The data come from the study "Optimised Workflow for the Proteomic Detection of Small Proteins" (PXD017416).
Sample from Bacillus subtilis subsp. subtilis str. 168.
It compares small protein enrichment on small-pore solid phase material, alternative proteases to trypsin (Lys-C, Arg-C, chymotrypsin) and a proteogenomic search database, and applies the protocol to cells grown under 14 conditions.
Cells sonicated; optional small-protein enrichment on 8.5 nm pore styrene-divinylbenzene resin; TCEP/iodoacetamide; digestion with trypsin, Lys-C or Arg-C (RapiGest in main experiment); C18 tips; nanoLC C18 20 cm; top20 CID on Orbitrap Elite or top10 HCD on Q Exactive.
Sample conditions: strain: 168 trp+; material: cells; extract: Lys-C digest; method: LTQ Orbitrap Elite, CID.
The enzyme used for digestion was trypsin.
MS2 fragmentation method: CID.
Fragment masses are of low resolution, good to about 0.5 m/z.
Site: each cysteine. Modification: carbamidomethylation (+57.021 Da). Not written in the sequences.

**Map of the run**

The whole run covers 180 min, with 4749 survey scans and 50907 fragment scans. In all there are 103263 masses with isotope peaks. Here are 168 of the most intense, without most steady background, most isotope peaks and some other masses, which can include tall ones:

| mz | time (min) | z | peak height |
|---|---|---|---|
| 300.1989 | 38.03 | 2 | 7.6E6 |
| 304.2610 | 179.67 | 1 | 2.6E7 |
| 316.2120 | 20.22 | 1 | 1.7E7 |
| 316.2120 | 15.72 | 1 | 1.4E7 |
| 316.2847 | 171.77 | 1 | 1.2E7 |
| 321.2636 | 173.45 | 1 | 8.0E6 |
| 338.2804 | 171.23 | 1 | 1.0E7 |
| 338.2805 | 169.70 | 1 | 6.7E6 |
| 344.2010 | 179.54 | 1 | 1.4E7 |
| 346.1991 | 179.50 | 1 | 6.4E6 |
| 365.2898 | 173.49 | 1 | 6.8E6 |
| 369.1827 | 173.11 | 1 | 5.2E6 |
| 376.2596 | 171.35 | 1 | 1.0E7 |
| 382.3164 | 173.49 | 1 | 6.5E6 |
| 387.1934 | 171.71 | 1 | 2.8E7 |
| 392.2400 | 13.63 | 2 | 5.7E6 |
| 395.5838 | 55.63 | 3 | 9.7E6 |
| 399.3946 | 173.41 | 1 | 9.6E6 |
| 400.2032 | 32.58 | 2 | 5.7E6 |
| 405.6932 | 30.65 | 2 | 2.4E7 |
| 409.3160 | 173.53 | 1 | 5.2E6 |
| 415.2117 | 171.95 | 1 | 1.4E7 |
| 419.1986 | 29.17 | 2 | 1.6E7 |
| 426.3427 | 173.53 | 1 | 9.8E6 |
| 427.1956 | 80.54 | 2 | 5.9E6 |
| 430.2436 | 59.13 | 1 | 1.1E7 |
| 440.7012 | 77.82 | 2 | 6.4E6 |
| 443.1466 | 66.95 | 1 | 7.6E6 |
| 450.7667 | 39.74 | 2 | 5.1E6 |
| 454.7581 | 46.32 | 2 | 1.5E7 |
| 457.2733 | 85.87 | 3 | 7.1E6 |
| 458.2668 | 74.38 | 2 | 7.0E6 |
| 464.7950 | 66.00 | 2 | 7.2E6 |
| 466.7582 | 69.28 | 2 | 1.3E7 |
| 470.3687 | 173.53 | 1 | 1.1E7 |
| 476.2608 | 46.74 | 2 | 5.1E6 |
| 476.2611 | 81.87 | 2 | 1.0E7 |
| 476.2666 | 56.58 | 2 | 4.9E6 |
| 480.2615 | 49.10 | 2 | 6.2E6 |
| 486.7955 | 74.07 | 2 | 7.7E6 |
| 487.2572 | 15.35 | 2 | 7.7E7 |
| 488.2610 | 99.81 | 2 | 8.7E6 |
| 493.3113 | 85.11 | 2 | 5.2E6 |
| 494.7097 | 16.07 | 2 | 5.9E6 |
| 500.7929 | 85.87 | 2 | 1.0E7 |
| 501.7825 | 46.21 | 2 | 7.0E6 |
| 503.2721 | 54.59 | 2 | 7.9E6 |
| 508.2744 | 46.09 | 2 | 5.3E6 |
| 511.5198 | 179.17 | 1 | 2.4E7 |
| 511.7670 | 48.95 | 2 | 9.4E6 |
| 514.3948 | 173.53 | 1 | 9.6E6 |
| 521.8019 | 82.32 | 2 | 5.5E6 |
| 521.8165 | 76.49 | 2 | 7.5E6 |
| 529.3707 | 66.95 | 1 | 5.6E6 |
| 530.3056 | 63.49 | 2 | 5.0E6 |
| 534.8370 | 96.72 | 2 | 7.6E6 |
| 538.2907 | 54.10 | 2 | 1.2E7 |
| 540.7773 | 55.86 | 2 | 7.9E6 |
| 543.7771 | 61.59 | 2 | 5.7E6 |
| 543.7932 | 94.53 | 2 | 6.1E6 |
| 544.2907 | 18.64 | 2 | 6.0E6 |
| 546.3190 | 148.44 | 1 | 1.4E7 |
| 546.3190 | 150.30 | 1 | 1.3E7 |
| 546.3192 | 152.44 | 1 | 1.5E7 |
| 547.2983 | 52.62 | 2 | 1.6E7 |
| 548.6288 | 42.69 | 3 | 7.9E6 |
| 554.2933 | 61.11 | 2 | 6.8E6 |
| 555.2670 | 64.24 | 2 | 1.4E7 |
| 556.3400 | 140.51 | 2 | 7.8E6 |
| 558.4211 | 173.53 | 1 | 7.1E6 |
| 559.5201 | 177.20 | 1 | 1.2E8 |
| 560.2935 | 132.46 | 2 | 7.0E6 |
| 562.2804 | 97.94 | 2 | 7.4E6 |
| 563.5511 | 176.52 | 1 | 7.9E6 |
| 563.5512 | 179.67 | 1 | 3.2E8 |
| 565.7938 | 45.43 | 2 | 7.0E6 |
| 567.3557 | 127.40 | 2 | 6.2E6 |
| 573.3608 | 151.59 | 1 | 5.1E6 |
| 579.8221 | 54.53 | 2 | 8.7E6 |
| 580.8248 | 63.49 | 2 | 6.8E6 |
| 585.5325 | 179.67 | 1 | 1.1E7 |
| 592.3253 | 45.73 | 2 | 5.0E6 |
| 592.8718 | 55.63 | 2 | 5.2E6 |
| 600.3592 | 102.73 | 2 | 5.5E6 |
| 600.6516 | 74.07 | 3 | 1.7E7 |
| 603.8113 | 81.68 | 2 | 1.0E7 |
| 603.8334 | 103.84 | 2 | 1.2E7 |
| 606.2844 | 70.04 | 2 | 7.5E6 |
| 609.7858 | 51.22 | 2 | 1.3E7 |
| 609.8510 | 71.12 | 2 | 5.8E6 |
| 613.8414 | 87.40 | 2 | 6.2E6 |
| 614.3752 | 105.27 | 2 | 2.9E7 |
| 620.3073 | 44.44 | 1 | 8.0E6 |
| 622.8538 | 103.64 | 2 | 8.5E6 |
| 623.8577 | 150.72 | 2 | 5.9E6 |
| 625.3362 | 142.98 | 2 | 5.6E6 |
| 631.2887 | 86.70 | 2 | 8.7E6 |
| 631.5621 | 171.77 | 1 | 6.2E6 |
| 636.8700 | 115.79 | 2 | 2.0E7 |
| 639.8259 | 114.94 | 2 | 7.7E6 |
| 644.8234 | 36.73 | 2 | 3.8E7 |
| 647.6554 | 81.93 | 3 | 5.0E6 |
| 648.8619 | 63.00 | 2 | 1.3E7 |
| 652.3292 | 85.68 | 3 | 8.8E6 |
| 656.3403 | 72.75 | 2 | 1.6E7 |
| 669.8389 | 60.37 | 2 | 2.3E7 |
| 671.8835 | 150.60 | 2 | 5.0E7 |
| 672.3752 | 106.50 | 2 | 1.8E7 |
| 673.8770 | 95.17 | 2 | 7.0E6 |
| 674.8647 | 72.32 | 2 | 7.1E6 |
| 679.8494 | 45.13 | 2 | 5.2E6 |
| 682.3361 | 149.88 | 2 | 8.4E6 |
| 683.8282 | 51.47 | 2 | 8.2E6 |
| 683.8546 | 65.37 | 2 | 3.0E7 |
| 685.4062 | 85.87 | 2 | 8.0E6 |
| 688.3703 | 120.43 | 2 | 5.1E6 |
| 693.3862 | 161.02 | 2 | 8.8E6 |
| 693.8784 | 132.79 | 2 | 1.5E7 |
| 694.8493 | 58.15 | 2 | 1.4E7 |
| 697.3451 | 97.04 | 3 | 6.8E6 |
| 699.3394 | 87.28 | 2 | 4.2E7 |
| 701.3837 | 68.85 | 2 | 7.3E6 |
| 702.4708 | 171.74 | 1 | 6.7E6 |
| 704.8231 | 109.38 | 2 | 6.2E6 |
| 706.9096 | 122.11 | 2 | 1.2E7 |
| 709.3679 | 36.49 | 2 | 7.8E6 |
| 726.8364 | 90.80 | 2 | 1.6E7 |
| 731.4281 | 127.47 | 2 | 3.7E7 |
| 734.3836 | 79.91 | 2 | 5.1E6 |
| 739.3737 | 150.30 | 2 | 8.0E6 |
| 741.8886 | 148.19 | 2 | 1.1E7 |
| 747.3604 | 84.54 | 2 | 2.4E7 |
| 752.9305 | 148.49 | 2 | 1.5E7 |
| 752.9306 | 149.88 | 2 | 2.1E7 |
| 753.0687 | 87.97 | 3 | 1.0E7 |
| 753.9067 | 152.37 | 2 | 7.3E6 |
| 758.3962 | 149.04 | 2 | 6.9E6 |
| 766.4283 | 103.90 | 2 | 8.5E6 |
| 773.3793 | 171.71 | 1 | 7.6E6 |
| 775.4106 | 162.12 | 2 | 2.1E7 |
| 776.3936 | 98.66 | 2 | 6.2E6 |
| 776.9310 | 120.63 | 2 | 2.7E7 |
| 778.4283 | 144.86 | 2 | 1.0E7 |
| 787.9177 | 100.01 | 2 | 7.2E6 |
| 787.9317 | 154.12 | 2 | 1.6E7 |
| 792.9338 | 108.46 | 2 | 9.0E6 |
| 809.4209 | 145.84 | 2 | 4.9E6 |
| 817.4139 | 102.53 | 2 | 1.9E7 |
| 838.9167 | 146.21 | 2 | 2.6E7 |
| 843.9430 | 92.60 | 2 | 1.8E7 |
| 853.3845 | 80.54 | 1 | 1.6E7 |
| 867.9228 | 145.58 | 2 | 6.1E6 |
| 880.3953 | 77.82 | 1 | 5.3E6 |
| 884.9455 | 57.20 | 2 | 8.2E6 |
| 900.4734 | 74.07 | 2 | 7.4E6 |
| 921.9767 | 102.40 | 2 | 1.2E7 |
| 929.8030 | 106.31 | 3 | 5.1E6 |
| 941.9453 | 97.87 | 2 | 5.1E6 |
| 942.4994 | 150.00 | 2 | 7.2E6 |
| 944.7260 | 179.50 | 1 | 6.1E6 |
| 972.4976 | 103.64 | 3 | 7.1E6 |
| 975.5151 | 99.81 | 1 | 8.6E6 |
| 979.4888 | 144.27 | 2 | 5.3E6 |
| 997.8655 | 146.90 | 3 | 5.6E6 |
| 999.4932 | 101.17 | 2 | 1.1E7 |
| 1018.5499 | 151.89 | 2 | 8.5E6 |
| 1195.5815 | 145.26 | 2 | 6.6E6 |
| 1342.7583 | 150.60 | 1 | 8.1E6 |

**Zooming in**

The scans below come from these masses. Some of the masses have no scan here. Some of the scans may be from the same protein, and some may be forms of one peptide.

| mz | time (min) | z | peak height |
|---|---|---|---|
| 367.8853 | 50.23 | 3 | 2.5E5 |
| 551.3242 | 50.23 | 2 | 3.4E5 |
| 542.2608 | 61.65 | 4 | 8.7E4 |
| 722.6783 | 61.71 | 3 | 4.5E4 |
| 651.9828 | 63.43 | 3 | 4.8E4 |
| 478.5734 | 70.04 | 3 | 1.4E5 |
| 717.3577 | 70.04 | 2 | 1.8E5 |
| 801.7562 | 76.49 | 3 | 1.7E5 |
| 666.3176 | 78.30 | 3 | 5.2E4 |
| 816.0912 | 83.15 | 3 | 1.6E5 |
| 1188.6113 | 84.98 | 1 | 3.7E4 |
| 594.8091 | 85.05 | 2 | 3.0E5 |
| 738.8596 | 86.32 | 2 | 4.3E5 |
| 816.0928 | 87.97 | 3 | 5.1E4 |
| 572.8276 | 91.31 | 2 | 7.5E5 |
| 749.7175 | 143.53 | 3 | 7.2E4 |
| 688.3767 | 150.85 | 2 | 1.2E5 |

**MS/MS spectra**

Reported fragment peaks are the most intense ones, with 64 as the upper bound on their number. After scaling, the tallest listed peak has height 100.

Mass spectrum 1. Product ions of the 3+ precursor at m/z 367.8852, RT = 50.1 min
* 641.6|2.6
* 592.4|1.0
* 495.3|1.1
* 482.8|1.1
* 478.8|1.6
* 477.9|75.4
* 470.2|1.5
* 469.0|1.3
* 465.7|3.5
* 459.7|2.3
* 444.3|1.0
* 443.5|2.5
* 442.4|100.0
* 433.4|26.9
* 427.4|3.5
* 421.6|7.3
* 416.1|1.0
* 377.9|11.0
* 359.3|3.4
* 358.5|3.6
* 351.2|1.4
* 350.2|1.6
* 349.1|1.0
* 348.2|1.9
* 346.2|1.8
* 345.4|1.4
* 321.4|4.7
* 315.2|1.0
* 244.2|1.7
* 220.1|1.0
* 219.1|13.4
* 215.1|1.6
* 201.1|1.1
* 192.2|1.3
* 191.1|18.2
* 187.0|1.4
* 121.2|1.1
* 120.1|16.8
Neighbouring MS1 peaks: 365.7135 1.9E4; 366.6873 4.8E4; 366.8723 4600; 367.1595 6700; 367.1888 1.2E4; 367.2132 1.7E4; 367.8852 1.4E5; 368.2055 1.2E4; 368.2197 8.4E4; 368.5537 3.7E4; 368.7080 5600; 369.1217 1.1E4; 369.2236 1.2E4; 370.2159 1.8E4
Assignment: FAELGARIPK, 0.99
Protein: ATP-dependent zinc metalloprotease FtsH (ftsH, P37476)
Marked peaks:
Imm-F 120.1
a2 191.1
b2 219.1
y6++ 321.4
y7++ 377.9
y8-H2O++ 433.4
y8++ 442.4
y9++ 477.9
y6 641.6

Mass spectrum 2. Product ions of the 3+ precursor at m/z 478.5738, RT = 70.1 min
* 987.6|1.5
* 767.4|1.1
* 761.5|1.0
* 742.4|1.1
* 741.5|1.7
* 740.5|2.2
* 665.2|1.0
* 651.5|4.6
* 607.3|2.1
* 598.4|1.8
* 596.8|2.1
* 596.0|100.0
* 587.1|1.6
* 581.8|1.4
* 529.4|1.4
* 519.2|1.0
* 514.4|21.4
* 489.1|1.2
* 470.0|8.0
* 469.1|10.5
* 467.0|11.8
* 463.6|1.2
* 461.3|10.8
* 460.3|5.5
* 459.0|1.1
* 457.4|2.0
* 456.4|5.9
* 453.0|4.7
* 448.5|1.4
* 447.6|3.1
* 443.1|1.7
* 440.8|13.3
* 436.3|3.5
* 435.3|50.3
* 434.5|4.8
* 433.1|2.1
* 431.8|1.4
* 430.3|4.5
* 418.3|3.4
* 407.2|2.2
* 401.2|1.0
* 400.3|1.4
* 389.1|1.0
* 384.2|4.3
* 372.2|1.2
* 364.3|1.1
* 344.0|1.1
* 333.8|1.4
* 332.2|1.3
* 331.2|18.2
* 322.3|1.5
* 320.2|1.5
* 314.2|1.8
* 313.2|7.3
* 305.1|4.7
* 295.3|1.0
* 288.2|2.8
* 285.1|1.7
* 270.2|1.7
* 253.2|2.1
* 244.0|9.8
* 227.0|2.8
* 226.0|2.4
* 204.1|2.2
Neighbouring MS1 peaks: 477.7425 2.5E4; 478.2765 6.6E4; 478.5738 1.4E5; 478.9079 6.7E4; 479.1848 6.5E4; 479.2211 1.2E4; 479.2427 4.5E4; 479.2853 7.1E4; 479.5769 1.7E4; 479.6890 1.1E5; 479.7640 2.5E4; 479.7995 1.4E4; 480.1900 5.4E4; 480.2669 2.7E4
Assignment: DQYFLTHVPEGK, 0.99
Protein: ATP-dependent zinc metalloprotease FtsH (ftsH, P37476)
Marked peaks:
y2 204.1
b2-H2O 226.0
b2-NH3 227.0
b2 244.0
y7++ 384.2
b3 407.2
y4 430.3
y8++ 440.8
y9++ 514.4
y10++ 596.0

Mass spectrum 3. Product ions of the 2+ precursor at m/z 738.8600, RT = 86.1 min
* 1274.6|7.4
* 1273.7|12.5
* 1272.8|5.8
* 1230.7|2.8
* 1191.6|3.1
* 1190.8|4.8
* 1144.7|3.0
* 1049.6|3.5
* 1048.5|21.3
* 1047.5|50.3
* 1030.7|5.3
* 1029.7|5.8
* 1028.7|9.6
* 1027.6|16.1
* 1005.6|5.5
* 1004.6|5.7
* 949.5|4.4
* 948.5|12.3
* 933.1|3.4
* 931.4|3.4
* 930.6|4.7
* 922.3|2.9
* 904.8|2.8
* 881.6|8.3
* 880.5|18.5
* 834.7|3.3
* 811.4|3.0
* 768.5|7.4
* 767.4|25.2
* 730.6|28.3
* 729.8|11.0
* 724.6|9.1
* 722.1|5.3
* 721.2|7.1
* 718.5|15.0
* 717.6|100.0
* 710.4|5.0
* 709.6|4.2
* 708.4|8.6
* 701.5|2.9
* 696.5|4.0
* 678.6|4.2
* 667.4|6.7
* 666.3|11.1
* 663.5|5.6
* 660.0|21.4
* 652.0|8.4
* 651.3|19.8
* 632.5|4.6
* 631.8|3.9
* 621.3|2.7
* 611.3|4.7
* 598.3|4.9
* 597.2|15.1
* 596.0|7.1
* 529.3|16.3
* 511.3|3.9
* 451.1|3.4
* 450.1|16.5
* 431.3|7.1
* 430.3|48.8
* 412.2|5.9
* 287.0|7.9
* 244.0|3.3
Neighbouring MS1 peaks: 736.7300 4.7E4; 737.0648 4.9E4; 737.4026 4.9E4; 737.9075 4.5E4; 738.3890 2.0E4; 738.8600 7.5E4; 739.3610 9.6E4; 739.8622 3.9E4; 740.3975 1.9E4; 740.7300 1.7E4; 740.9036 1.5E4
Against scan 2, the neutral mass is about 43.01 Da heavier. Shared peaks include that scan's y4. Moved by the same mass: that scan's b2 to 287.0, b3 to 450.1.
Assignment: (carb)-DQYFLTHVPEGK, 0.90
Protein: ATP-dependent zinc metalloprotease FtsH (ftsH, P37476)
Marked peaks:
b2 287.0
y4-H2O 412.2
y4 430.3
y4 M+1 431.3
b3 450.1
b3 M+1 451.1
y5-H2O 511.3
y5 529.3
b4 597.2
b4 M+1 598.3
y11++ 660.0
y6 666.3
b5 710.4
p-H2O++ 729.8
y7 767.4
y7 M+1 768.5
b6 811.4
y8 880.5
y8 M+1 881.6
b7-H2O 930.6
b7 948.5
b7 M+1 949.5
y9 1027.6
y9 M+1 1028.7
b8 1047.5
b8 M+1 1048.5
b9 1144.7
b10 1273.7
b10 M+1 1274.6

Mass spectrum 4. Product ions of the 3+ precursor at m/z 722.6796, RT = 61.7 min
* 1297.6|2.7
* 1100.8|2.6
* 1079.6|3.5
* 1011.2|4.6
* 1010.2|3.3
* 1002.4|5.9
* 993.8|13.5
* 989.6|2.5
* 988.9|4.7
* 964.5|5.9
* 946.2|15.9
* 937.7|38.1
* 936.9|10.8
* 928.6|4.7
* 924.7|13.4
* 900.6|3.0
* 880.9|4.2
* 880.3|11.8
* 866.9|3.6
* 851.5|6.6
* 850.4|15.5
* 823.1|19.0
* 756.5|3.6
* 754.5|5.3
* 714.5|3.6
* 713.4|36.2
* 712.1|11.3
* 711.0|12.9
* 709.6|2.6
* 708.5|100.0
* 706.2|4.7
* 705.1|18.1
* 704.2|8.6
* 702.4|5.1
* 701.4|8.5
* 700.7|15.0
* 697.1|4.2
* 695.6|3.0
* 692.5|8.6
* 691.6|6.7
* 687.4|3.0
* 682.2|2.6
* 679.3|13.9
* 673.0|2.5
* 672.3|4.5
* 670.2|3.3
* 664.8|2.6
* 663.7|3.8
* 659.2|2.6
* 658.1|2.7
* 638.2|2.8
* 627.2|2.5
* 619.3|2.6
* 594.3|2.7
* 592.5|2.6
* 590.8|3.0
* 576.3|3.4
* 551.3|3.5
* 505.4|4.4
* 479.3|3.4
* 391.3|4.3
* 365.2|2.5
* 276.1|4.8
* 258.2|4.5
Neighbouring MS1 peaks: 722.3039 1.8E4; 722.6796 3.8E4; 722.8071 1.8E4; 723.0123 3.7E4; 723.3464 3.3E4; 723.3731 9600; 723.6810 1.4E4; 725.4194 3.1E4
Assignment: (carb)-HLIDHGTLPERNFSDDEK, 0.85
Protein: ATP-dependent zinc metalloprotease FtsH (ftsH, P37476)
Marked peaks:
y2-H2O 258.2
y3 391.3
b12-H2O++ 705.1
b12++ 713.4
y13++ 754.5
y14++ 823.1
y15++ 880.3
y16++ or b16-H2O++ 936.9
b16++ 946.2
y17++ 993.8

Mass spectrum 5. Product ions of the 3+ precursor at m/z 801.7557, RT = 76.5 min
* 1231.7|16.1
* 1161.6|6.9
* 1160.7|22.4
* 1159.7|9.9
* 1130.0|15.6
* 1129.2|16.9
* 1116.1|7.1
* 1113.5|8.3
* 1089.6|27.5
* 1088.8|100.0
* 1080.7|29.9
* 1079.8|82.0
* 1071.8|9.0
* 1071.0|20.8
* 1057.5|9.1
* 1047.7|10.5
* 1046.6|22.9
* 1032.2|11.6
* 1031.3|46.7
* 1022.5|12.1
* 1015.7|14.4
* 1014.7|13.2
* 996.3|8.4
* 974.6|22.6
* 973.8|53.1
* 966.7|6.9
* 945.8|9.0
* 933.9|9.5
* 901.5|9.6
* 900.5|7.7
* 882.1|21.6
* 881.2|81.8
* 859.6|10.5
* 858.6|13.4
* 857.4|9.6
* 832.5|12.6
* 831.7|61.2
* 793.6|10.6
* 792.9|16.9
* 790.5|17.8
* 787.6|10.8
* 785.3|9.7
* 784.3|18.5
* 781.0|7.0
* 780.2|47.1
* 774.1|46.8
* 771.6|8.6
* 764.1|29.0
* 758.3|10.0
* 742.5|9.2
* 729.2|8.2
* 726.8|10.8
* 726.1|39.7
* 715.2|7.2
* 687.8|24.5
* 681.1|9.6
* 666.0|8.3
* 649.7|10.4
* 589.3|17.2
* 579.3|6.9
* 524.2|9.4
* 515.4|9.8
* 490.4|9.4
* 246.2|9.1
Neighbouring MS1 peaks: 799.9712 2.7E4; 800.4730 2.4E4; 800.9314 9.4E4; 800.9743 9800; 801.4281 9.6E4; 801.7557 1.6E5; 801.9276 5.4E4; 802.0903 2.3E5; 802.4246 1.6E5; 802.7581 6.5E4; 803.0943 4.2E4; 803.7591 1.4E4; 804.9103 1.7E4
Assignment: NLDDGKVDSVSVQPVRGVYEVK, 0.99
Protein: ATP-dependent zinc metalloprotease FtsH (ftsH, P37476)
Marked peaks:
y2 246.2
y18+++ 649.7
y12++ 681.1
y20+++ 726.1
b7 742.5
y14++ 774.1
y15++ 831.7
b8 857.4
y16++ 881.2
b18++ 933.9
y18++ 973.8
y19++ 1031.3
y9 1046.6
y9 M+1 1047.7
b20++ 1079.8
y20++ 1088.8
b21++ 1129.2

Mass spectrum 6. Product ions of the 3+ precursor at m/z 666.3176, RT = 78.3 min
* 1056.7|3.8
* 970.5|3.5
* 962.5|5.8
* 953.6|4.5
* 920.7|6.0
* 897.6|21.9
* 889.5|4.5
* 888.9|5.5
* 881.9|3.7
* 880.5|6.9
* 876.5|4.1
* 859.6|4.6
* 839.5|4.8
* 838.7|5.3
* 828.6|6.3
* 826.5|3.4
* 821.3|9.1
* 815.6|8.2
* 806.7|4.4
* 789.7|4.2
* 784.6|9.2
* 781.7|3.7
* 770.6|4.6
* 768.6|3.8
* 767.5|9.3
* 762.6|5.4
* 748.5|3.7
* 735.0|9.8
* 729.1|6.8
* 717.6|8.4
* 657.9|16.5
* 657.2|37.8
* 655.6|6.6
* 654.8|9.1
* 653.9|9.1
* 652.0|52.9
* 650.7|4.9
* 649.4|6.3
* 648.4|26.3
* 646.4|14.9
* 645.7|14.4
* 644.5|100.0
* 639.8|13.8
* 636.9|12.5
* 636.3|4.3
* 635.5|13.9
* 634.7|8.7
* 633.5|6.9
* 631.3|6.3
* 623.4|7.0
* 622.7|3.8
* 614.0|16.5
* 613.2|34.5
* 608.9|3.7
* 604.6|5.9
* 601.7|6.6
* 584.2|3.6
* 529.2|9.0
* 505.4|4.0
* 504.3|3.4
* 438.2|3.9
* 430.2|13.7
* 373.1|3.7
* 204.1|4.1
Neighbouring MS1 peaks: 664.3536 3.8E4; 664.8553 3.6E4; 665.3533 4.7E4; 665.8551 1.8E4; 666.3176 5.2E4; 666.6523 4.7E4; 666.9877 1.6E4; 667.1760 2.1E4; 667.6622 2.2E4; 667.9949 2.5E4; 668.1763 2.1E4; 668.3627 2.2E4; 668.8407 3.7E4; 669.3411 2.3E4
Assignment: not identified

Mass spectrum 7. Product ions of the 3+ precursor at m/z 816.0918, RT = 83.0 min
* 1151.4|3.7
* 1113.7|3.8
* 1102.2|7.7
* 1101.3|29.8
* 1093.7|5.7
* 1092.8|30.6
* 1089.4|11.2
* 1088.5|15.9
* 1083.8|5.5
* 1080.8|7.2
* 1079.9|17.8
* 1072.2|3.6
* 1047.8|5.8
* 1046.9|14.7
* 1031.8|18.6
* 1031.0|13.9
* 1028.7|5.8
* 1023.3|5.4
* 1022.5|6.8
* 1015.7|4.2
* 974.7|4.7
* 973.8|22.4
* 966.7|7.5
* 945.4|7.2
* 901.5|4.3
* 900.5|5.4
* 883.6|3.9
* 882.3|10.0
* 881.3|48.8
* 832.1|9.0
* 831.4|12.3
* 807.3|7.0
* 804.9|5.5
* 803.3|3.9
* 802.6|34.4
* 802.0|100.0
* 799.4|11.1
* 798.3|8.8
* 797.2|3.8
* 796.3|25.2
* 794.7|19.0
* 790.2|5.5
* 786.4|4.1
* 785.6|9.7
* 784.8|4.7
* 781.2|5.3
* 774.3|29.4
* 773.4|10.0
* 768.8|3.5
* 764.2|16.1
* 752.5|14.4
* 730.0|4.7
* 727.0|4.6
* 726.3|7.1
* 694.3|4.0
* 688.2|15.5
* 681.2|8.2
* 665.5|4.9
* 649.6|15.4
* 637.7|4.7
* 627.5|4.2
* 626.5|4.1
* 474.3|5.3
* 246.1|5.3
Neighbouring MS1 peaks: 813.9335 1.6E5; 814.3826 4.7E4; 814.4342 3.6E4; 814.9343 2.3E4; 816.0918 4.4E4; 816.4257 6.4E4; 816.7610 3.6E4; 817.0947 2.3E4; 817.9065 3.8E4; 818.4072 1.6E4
Compared with scan 5, this peptide measures about 43.01 Da heavier. The peaks in common include scan 5's y12++, y14++, y15++, y16++, y18++, y18+++, y19++ and y20++. Moved by the same mass, divided by the ion's charge: scan 5's b7 to 785.6, b8 to 900.5, b20++ to 1101.3.
Assignment: (carb)-NLDDGKVDSVSVQPVRGVYEVK, 0.85
Protein: ATP-dependent zinc metalloprotease FtsH (ftsH, P37476)
Marked peaks:
y2 246.1
y18+++ 649.6
y12++ 681.2
y6 694.3
y14++ 774.3
b7 785.6
b7 M+1 786.4
b15++ 799.4
y15++ 831.4
y16++ 881.3
b8 900.5
y18++ 973.8
y19++ 1031.0
y20++ 1088.5
b20++ 1101.3

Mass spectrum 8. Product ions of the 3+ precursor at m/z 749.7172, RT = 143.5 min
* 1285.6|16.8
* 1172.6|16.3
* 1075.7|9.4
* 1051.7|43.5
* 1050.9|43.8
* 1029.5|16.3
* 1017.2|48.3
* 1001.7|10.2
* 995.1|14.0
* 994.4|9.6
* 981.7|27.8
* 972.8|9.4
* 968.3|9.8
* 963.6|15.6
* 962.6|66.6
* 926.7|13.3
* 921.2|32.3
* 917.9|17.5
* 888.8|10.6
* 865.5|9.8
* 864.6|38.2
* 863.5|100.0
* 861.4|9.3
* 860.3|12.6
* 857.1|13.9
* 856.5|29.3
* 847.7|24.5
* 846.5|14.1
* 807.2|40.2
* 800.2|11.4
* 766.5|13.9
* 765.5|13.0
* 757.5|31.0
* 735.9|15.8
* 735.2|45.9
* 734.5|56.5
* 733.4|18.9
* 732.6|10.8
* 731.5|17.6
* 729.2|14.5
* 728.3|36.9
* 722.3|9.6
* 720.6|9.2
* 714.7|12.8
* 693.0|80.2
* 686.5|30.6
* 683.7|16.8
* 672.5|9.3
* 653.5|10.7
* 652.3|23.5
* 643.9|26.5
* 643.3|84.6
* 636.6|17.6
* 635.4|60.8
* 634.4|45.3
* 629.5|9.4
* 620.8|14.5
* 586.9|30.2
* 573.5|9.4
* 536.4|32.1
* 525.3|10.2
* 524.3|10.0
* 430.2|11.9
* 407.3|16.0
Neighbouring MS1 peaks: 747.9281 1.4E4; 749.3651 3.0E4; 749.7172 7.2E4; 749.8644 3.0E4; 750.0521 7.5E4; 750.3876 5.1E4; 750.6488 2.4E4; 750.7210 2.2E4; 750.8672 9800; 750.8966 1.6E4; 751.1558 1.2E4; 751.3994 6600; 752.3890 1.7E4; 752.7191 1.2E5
Assignment: DVAGADEEKQELVEVVEFLK, 0.99
Protein: ATP-dependent zinc metalloprotease FtsH (ftsH, P37476)
Marked peaks:
y3 407.3
y4 536.4
b11++ 586.9
b12-H2O++ 634.4
y5 635.4
y5 M+1 636.6
b12++ 643.3
b13++ 693.0
y6 734.5
b14++ 757.5
b15++ 807.2
y7-NH3 846.5
b16-H2O++ 847.7
b16++ 856.5
y14++ 860.3
y7 863.5
y7 M+1 864.6
b17++ 921.2
y8 962.6
y8 M+1 963.6
y17++ 981.7
b18++ 994.4
y18++ 1017.2
b19++ 1050.9
y9 1075.7
b11 1172.6
b12 1285.6

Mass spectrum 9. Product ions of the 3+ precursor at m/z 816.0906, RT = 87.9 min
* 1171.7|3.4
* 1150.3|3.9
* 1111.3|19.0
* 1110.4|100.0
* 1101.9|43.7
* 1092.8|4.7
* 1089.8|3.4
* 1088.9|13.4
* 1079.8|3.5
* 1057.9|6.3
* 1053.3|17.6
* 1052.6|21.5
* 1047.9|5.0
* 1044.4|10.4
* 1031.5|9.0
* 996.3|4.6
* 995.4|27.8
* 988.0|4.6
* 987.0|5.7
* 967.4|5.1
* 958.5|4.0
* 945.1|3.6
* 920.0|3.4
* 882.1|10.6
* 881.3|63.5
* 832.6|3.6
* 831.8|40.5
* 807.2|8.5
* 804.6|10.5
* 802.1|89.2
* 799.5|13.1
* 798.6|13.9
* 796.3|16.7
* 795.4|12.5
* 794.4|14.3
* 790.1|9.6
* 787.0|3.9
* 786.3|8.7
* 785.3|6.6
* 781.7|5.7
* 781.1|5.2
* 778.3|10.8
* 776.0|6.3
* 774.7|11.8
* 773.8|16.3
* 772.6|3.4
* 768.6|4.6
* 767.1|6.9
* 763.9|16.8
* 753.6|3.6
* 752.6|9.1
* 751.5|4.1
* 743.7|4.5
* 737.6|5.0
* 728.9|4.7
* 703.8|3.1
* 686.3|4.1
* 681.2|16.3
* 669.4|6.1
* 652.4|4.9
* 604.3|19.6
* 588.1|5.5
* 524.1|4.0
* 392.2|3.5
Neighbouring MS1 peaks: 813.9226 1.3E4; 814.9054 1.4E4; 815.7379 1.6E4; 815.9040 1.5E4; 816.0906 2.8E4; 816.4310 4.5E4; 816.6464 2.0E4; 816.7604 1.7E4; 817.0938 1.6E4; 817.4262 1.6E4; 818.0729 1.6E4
Same precursor as scan 7, but 5 min later. A modification may sit on another residue here, which would move the fragments between the two sites. The peaks in common include that scan's b7, y12++, y15++ and y16++.
Assignment: NLDDGK(carb)VDSVSVQPVRGVYEVK, 0.85
Protein: ATP-dependent zinc metalloprotease FtsH (ftsH, P37476)
Marked peaks:
b17+++ 604.3
b6-NH3 669.4
y12++ 681.2
b6 686.3
y14++ 773.8
y21+++ 778.3
b7 785.3
b15-H2O++ 790.1
y15++ 831.8
y16++ 881.3
y18++ 995.4
y19++ 1052.6
y20++ 1110.4

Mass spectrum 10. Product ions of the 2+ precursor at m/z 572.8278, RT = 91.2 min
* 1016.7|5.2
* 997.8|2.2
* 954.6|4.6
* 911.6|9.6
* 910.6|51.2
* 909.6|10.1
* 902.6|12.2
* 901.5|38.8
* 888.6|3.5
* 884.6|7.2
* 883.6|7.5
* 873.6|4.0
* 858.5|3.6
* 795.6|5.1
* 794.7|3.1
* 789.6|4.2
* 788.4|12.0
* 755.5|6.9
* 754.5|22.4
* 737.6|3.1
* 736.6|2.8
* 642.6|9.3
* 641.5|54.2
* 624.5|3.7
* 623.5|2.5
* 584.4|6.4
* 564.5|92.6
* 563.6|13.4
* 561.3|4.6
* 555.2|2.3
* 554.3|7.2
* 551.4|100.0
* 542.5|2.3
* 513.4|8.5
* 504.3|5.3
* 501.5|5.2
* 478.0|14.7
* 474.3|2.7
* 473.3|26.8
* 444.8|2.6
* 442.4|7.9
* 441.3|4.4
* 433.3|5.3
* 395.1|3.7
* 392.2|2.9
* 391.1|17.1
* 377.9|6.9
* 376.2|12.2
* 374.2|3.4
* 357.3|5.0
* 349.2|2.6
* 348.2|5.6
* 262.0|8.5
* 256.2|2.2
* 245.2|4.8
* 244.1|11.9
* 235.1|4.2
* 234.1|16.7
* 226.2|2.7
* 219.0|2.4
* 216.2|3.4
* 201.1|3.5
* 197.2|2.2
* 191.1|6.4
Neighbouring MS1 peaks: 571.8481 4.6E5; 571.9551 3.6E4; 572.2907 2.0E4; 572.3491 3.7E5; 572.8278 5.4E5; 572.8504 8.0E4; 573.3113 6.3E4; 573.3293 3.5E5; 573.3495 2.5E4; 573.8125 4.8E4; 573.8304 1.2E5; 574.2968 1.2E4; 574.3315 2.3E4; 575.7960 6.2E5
Relative to scan 1, this peptide measures about 43.01 Da heavier. The peaks in common include scan 1's y6, y7++ and y9++. Moved by the same mass: that scan's b2 to 262.0.
Assignment: (carb)-FAELGARIPK, 0.90
Protein: ATP-dependent zinc metalloprotease FtsH (ftsH, P37476)
Marked peaks:
b1 191.1
y2-H2O 226.2
a2 234.1
b2-H2O or y2 244.1
b2 262.0
y3 357.3
y7++ 377.9
b3 391.1
b3 M+1 392.2
y9++ 478.0
b4 504.3
y4 513.4
b5 561.3
p-H2O++ 563.6
y5 584.4
y6-H2O 623.5
y6-NH3 624.5
y6 641.5
y6 M+1 642.6
y7-NH3 737.6
y7 754.5
y7 M+1 755.5
b7 788.4
b7 M+1 789.6
b8 901.5
b8 M+1 902.6
y9 954.6

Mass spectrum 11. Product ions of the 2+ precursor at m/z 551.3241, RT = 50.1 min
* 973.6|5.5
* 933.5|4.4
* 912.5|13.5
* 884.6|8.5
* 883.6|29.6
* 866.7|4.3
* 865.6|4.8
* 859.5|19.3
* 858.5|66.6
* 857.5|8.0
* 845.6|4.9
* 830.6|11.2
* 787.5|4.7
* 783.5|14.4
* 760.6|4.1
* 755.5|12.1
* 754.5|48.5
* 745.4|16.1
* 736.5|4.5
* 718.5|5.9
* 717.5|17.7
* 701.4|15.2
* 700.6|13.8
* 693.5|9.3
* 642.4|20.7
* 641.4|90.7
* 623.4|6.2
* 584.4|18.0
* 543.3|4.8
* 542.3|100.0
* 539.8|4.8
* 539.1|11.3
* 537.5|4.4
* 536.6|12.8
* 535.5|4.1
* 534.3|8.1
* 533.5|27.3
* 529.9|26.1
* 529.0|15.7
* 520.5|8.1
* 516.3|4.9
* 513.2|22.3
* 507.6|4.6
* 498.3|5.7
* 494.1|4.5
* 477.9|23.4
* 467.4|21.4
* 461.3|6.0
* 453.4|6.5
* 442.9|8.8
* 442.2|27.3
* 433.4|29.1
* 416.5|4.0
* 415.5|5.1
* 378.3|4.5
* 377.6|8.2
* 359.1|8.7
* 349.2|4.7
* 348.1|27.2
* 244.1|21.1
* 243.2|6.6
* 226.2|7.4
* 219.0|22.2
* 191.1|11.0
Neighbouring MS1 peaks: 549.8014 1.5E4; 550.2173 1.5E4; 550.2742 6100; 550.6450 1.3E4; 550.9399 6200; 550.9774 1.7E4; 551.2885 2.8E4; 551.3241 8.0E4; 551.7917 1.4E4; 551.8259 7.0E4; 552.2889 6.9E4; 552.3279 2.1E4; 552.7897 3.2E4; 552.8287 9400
The same neutral mass as scan 1, at another charge and at about the same time. Shared peaks include that scan's b2, y6, y7++, y8++ and y9++.
Assignment: FAELGARIPK, 0.99
Protein: ATP-dependent zinc metalloprotease FtsH (ftsH, P37476)
Marked peaks:
a2 191.1
b2 219.0
y2-H2O 226.2
y2 244.1
b3 348.1
y7++ 377.6
y8++ 442.2
b4 461.3
y9++ 477.9
y4 513.2
p-H2O++ 542.3
y5 584.4
y6-H2O 623.4
y6 641.4
y6 M+1 642.4
y7-H2O 736.5
b7 745.4
y7 754.5
y7 M+1 755.5
b8 858.5
b8 M+1 859.5
y8-H2O 865.6
y8 883.6
y8 M+1 884.6

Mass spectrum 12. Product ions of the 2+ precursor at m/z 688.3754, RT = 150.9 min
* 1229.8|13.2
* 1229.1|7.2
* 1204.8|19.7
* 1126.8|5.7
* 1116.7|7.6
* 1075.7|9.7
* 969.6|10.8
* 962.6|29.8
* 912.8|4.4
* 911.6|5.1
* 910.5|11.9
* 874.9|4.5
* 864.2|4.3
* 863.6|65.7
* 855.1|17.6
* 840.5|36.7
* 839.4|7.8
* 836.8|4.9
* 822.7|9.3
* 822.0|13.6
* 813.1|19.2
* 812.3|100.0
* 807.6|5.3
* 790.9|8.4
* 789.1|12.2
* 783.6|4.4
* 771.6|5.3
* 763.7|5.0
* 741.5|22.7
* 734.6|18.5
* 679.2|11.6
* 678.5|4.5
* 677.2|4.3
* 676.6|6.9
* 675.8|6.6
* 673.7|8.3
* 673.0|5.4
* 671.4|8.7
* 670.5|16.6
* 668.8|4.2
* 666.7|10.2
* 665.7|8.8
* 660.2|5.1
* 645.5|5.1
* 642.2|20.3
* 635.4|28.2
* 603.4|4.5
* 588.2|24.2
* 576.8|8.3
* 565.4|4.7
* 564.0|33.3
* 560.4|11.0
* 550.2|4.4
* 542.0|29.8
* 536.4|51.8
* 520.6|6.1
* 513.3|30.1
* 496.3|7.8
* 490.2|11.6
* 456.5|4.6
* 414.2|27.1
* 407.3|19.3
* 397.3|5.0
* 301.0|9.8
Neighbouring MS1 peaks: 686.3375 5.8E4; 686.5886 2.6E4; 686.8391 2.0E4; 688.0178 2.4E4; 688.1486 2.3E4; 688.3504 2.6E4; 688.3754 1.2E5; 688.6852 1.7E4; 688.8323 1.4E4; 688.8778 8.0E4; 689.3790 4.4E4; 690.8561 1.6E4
Against scan 8, the neutral mass is about 871.39 Da lighter. Shared peaks include scan 8's y3, y4, y5, y6, y7, y8 and y9. Moved by the same mass: that scan's b11 to 301.0 (b2 here), b12 to 414.2 (b3 here).
Assignment: (carb)-QELVEVVEFLK, 0.90
Protein: ATP-dependent zinc metalloprotease FtsH (ftsH, P37476)
Marked peaks:
b2 301.0
b3-NH3 397.3
y3 407.3
b3 414.2
b4-NH3 496.3
b4 513.3
y4 536.4
y5 635.4
y6 734.6
b6 741.5
b7 840.5
y7 863.6
y8 962.6
b8 969.6
y9 1075.7
b9 1116.7
y10 1204.8
b10 1229.8

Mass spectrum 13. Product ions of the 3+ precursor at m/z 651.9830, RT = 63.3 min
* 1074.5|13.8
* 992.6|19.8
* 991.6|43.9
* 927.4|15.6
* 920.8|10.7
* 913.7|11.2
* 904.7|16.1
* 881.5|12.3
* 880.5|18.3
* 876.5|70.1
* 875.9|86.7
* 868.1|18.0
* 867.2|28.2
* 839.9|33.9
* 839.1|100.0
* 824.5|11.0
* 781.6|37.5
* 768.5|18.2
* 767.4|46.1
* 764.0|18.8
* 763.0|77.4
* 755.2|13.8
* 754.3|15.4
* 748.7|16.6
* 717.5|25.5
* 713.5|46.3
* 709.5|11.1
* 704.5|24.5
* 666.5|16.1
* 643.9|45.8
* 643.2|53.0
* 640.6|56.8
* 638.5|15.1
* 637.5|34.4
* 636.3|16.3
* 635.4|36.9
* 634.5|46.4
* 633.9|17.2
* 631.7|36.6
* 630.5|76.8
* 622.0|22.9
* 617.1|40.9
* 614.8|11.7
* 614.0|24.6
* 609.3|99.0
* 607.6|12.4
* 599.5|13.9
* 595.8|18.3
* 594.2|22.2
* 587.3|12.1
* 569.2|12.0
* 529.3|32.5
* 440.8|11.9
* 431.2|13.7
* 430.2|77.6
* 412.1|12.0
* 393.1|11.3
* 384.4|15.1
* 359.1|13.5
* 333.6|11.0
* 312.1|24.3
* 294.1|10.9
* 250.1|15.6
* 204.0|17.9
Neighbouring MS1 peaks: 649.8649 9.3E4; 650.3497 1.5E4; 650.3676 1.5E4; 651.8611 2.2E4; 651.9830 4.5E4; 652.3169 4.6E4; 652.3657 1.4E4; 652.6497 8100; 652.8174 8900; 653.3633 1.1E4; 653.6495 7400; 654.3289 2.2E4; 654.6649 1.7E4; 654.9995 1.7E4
Relative to scan 2, this peptide measures about 520.23 Da heavier. Shared peaks include that scan's y2, y4, y7++, y8++ and y10++. Shifted by that mass: scan 2's b3 to 927.4 (b7 here).
Assignment: NYDKDQYFLTHVPEGK, 0.99
Protein: ATP-dependent zinc metalloprotease FtsH (ftsH, P37476)
Marked peaks:
y2 204.0
a2 250.1
y7++ 384.4
b3 393.1
y4-H2O 412.1
y4 430.2
y4 M+1 431.2
y8++ 440.8
y5 529.3
b9++ 594.2
y10++ 595.8
y6 666.5
b11++ 713.5
y12++ 717.5
b12++ 763.0
y7 767.4
y7 M+1 768.5
y13++ 781.6
y14++ 839.1
b14++ 875.9
y8 880.5
y8 M+1 881.5
b15++ 904.7
y15++ 920.8
b7 927.4
b8 1074.5

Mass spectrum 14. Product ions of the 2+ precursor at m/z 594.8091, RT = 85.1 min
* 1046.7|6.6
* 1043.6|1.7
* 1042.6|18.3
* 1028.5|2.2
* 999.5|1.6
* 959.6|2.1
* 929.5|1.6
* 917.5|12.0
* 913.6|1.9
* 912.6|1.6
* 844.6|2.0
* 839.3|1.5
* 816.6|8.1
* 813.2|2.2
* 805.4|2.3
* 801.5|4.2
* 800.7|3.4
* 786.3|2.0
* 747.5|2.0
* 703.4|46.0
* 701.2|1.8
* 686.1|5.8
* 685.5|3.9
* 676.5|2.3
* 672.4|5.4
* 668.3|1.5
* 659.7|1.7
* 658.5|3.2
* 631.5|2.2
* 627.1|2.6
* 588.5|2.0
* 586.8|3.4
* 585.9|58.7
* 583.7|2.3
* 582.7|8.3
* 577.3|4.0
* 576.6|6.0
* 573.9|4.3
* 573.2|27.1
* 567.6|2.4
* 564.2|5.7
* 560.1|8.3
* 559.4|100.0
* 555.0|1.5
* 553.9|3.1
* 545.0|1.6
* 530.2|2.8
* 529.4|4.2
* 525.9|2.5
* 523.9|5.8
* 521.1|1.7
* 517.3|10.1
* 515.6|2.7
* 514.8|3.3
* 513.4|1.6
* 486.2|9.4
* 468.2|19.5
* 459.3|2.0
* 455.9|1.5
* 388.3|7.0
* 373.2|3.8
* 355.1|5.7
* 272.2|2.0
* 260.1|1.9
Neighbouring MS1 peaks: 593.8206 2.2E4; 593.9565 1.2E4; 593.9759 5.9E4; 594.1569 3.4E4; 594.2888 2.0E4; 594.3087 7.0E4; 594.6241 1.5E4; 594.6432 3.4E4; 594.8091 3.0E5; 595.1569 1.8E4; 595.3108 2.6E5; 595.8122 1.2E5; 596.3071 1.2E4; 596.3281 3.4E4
Assignment: (carb)-VETLDAEQIK, 0.90
Protein: ATP-dependent zinc metalloprotease FtsH (ftsH, P37476)
Marked peaks:
b3 373.2
y3 388.3
b4-H2O 468.2
b4 486.2
y4 517.3
y9++ 523.9
p-H2O++ 585.9
y5 588.5
b6 672.4
y6-H2O 685.5
y6 703.4
b7 801.5
y7 816.6
y8 917.5
y9-H2O 1028.5
b9 1042.6
b9 M+1 1043.6
y9 1046.7

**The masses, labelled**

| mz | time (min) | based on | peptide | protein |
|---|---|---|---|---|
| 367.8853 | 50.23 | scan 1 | FAELGARIPK | ftsH |
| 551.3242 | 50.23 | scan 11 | FAELGARIPK | ftsH |
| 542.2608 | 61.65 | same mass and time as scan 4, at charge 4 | (carb)-HLIDHGTLPERNFSDDEK | ftsH |
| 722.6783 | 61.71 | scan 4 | (carb)-HLIDHGTLPERNFSDDEK | ftsH |
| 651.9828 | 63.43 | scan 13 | NYDKDQYFLTHVPEGK | ftsH |
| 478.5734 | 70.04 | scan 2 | DQYFLTHVPEGK | ftsH |
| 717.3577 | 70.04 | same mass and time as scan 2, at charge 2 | DQYFLTHVPEGK | ftsH |
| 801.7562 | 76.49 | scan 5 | NLDDGKVDSVSVQPVRGVYEVK | ftsH |
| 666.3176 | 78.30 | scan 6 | unassigned | - |
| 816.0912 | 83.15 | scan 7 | (carb)-NLDDGKVDSVSVQPVRGVYEVK | ftsH |
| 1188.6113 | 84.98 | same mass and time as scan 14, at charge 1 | (carb)-VETLDAEQIK | ftsH |
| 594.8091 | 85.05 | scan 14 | (carb)-VETLDAEQIK | ftsH |
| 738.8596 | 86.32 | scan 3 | (carb)-DQYFLTHVPEGK | ftsH |
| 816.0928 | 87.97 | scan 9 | NLDDGK(carb)VDSVSVQPVRGVYEVK | ftsH |
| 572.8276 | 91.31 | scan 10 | (carb)-FAELGARIPK | ftsH |
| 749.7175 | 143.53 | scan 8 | DVAGADEEKQELVEVVEFLK | ftsH |
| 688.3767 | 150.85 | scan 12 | (carb)-QELVEVVEFLK | ftsH |

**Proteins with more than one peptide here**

- Scans 1, 2, 3, 4, 5, 7, 8, 9, 10, 11, 12, 13 and 14: 8 peptides of ATP-dependent zinc metalloprotease FtsH (ftsH, P37476). These scans cover residues 43-64, 69-84, 162-181, 186-195 and 589-616 of its 637 residues.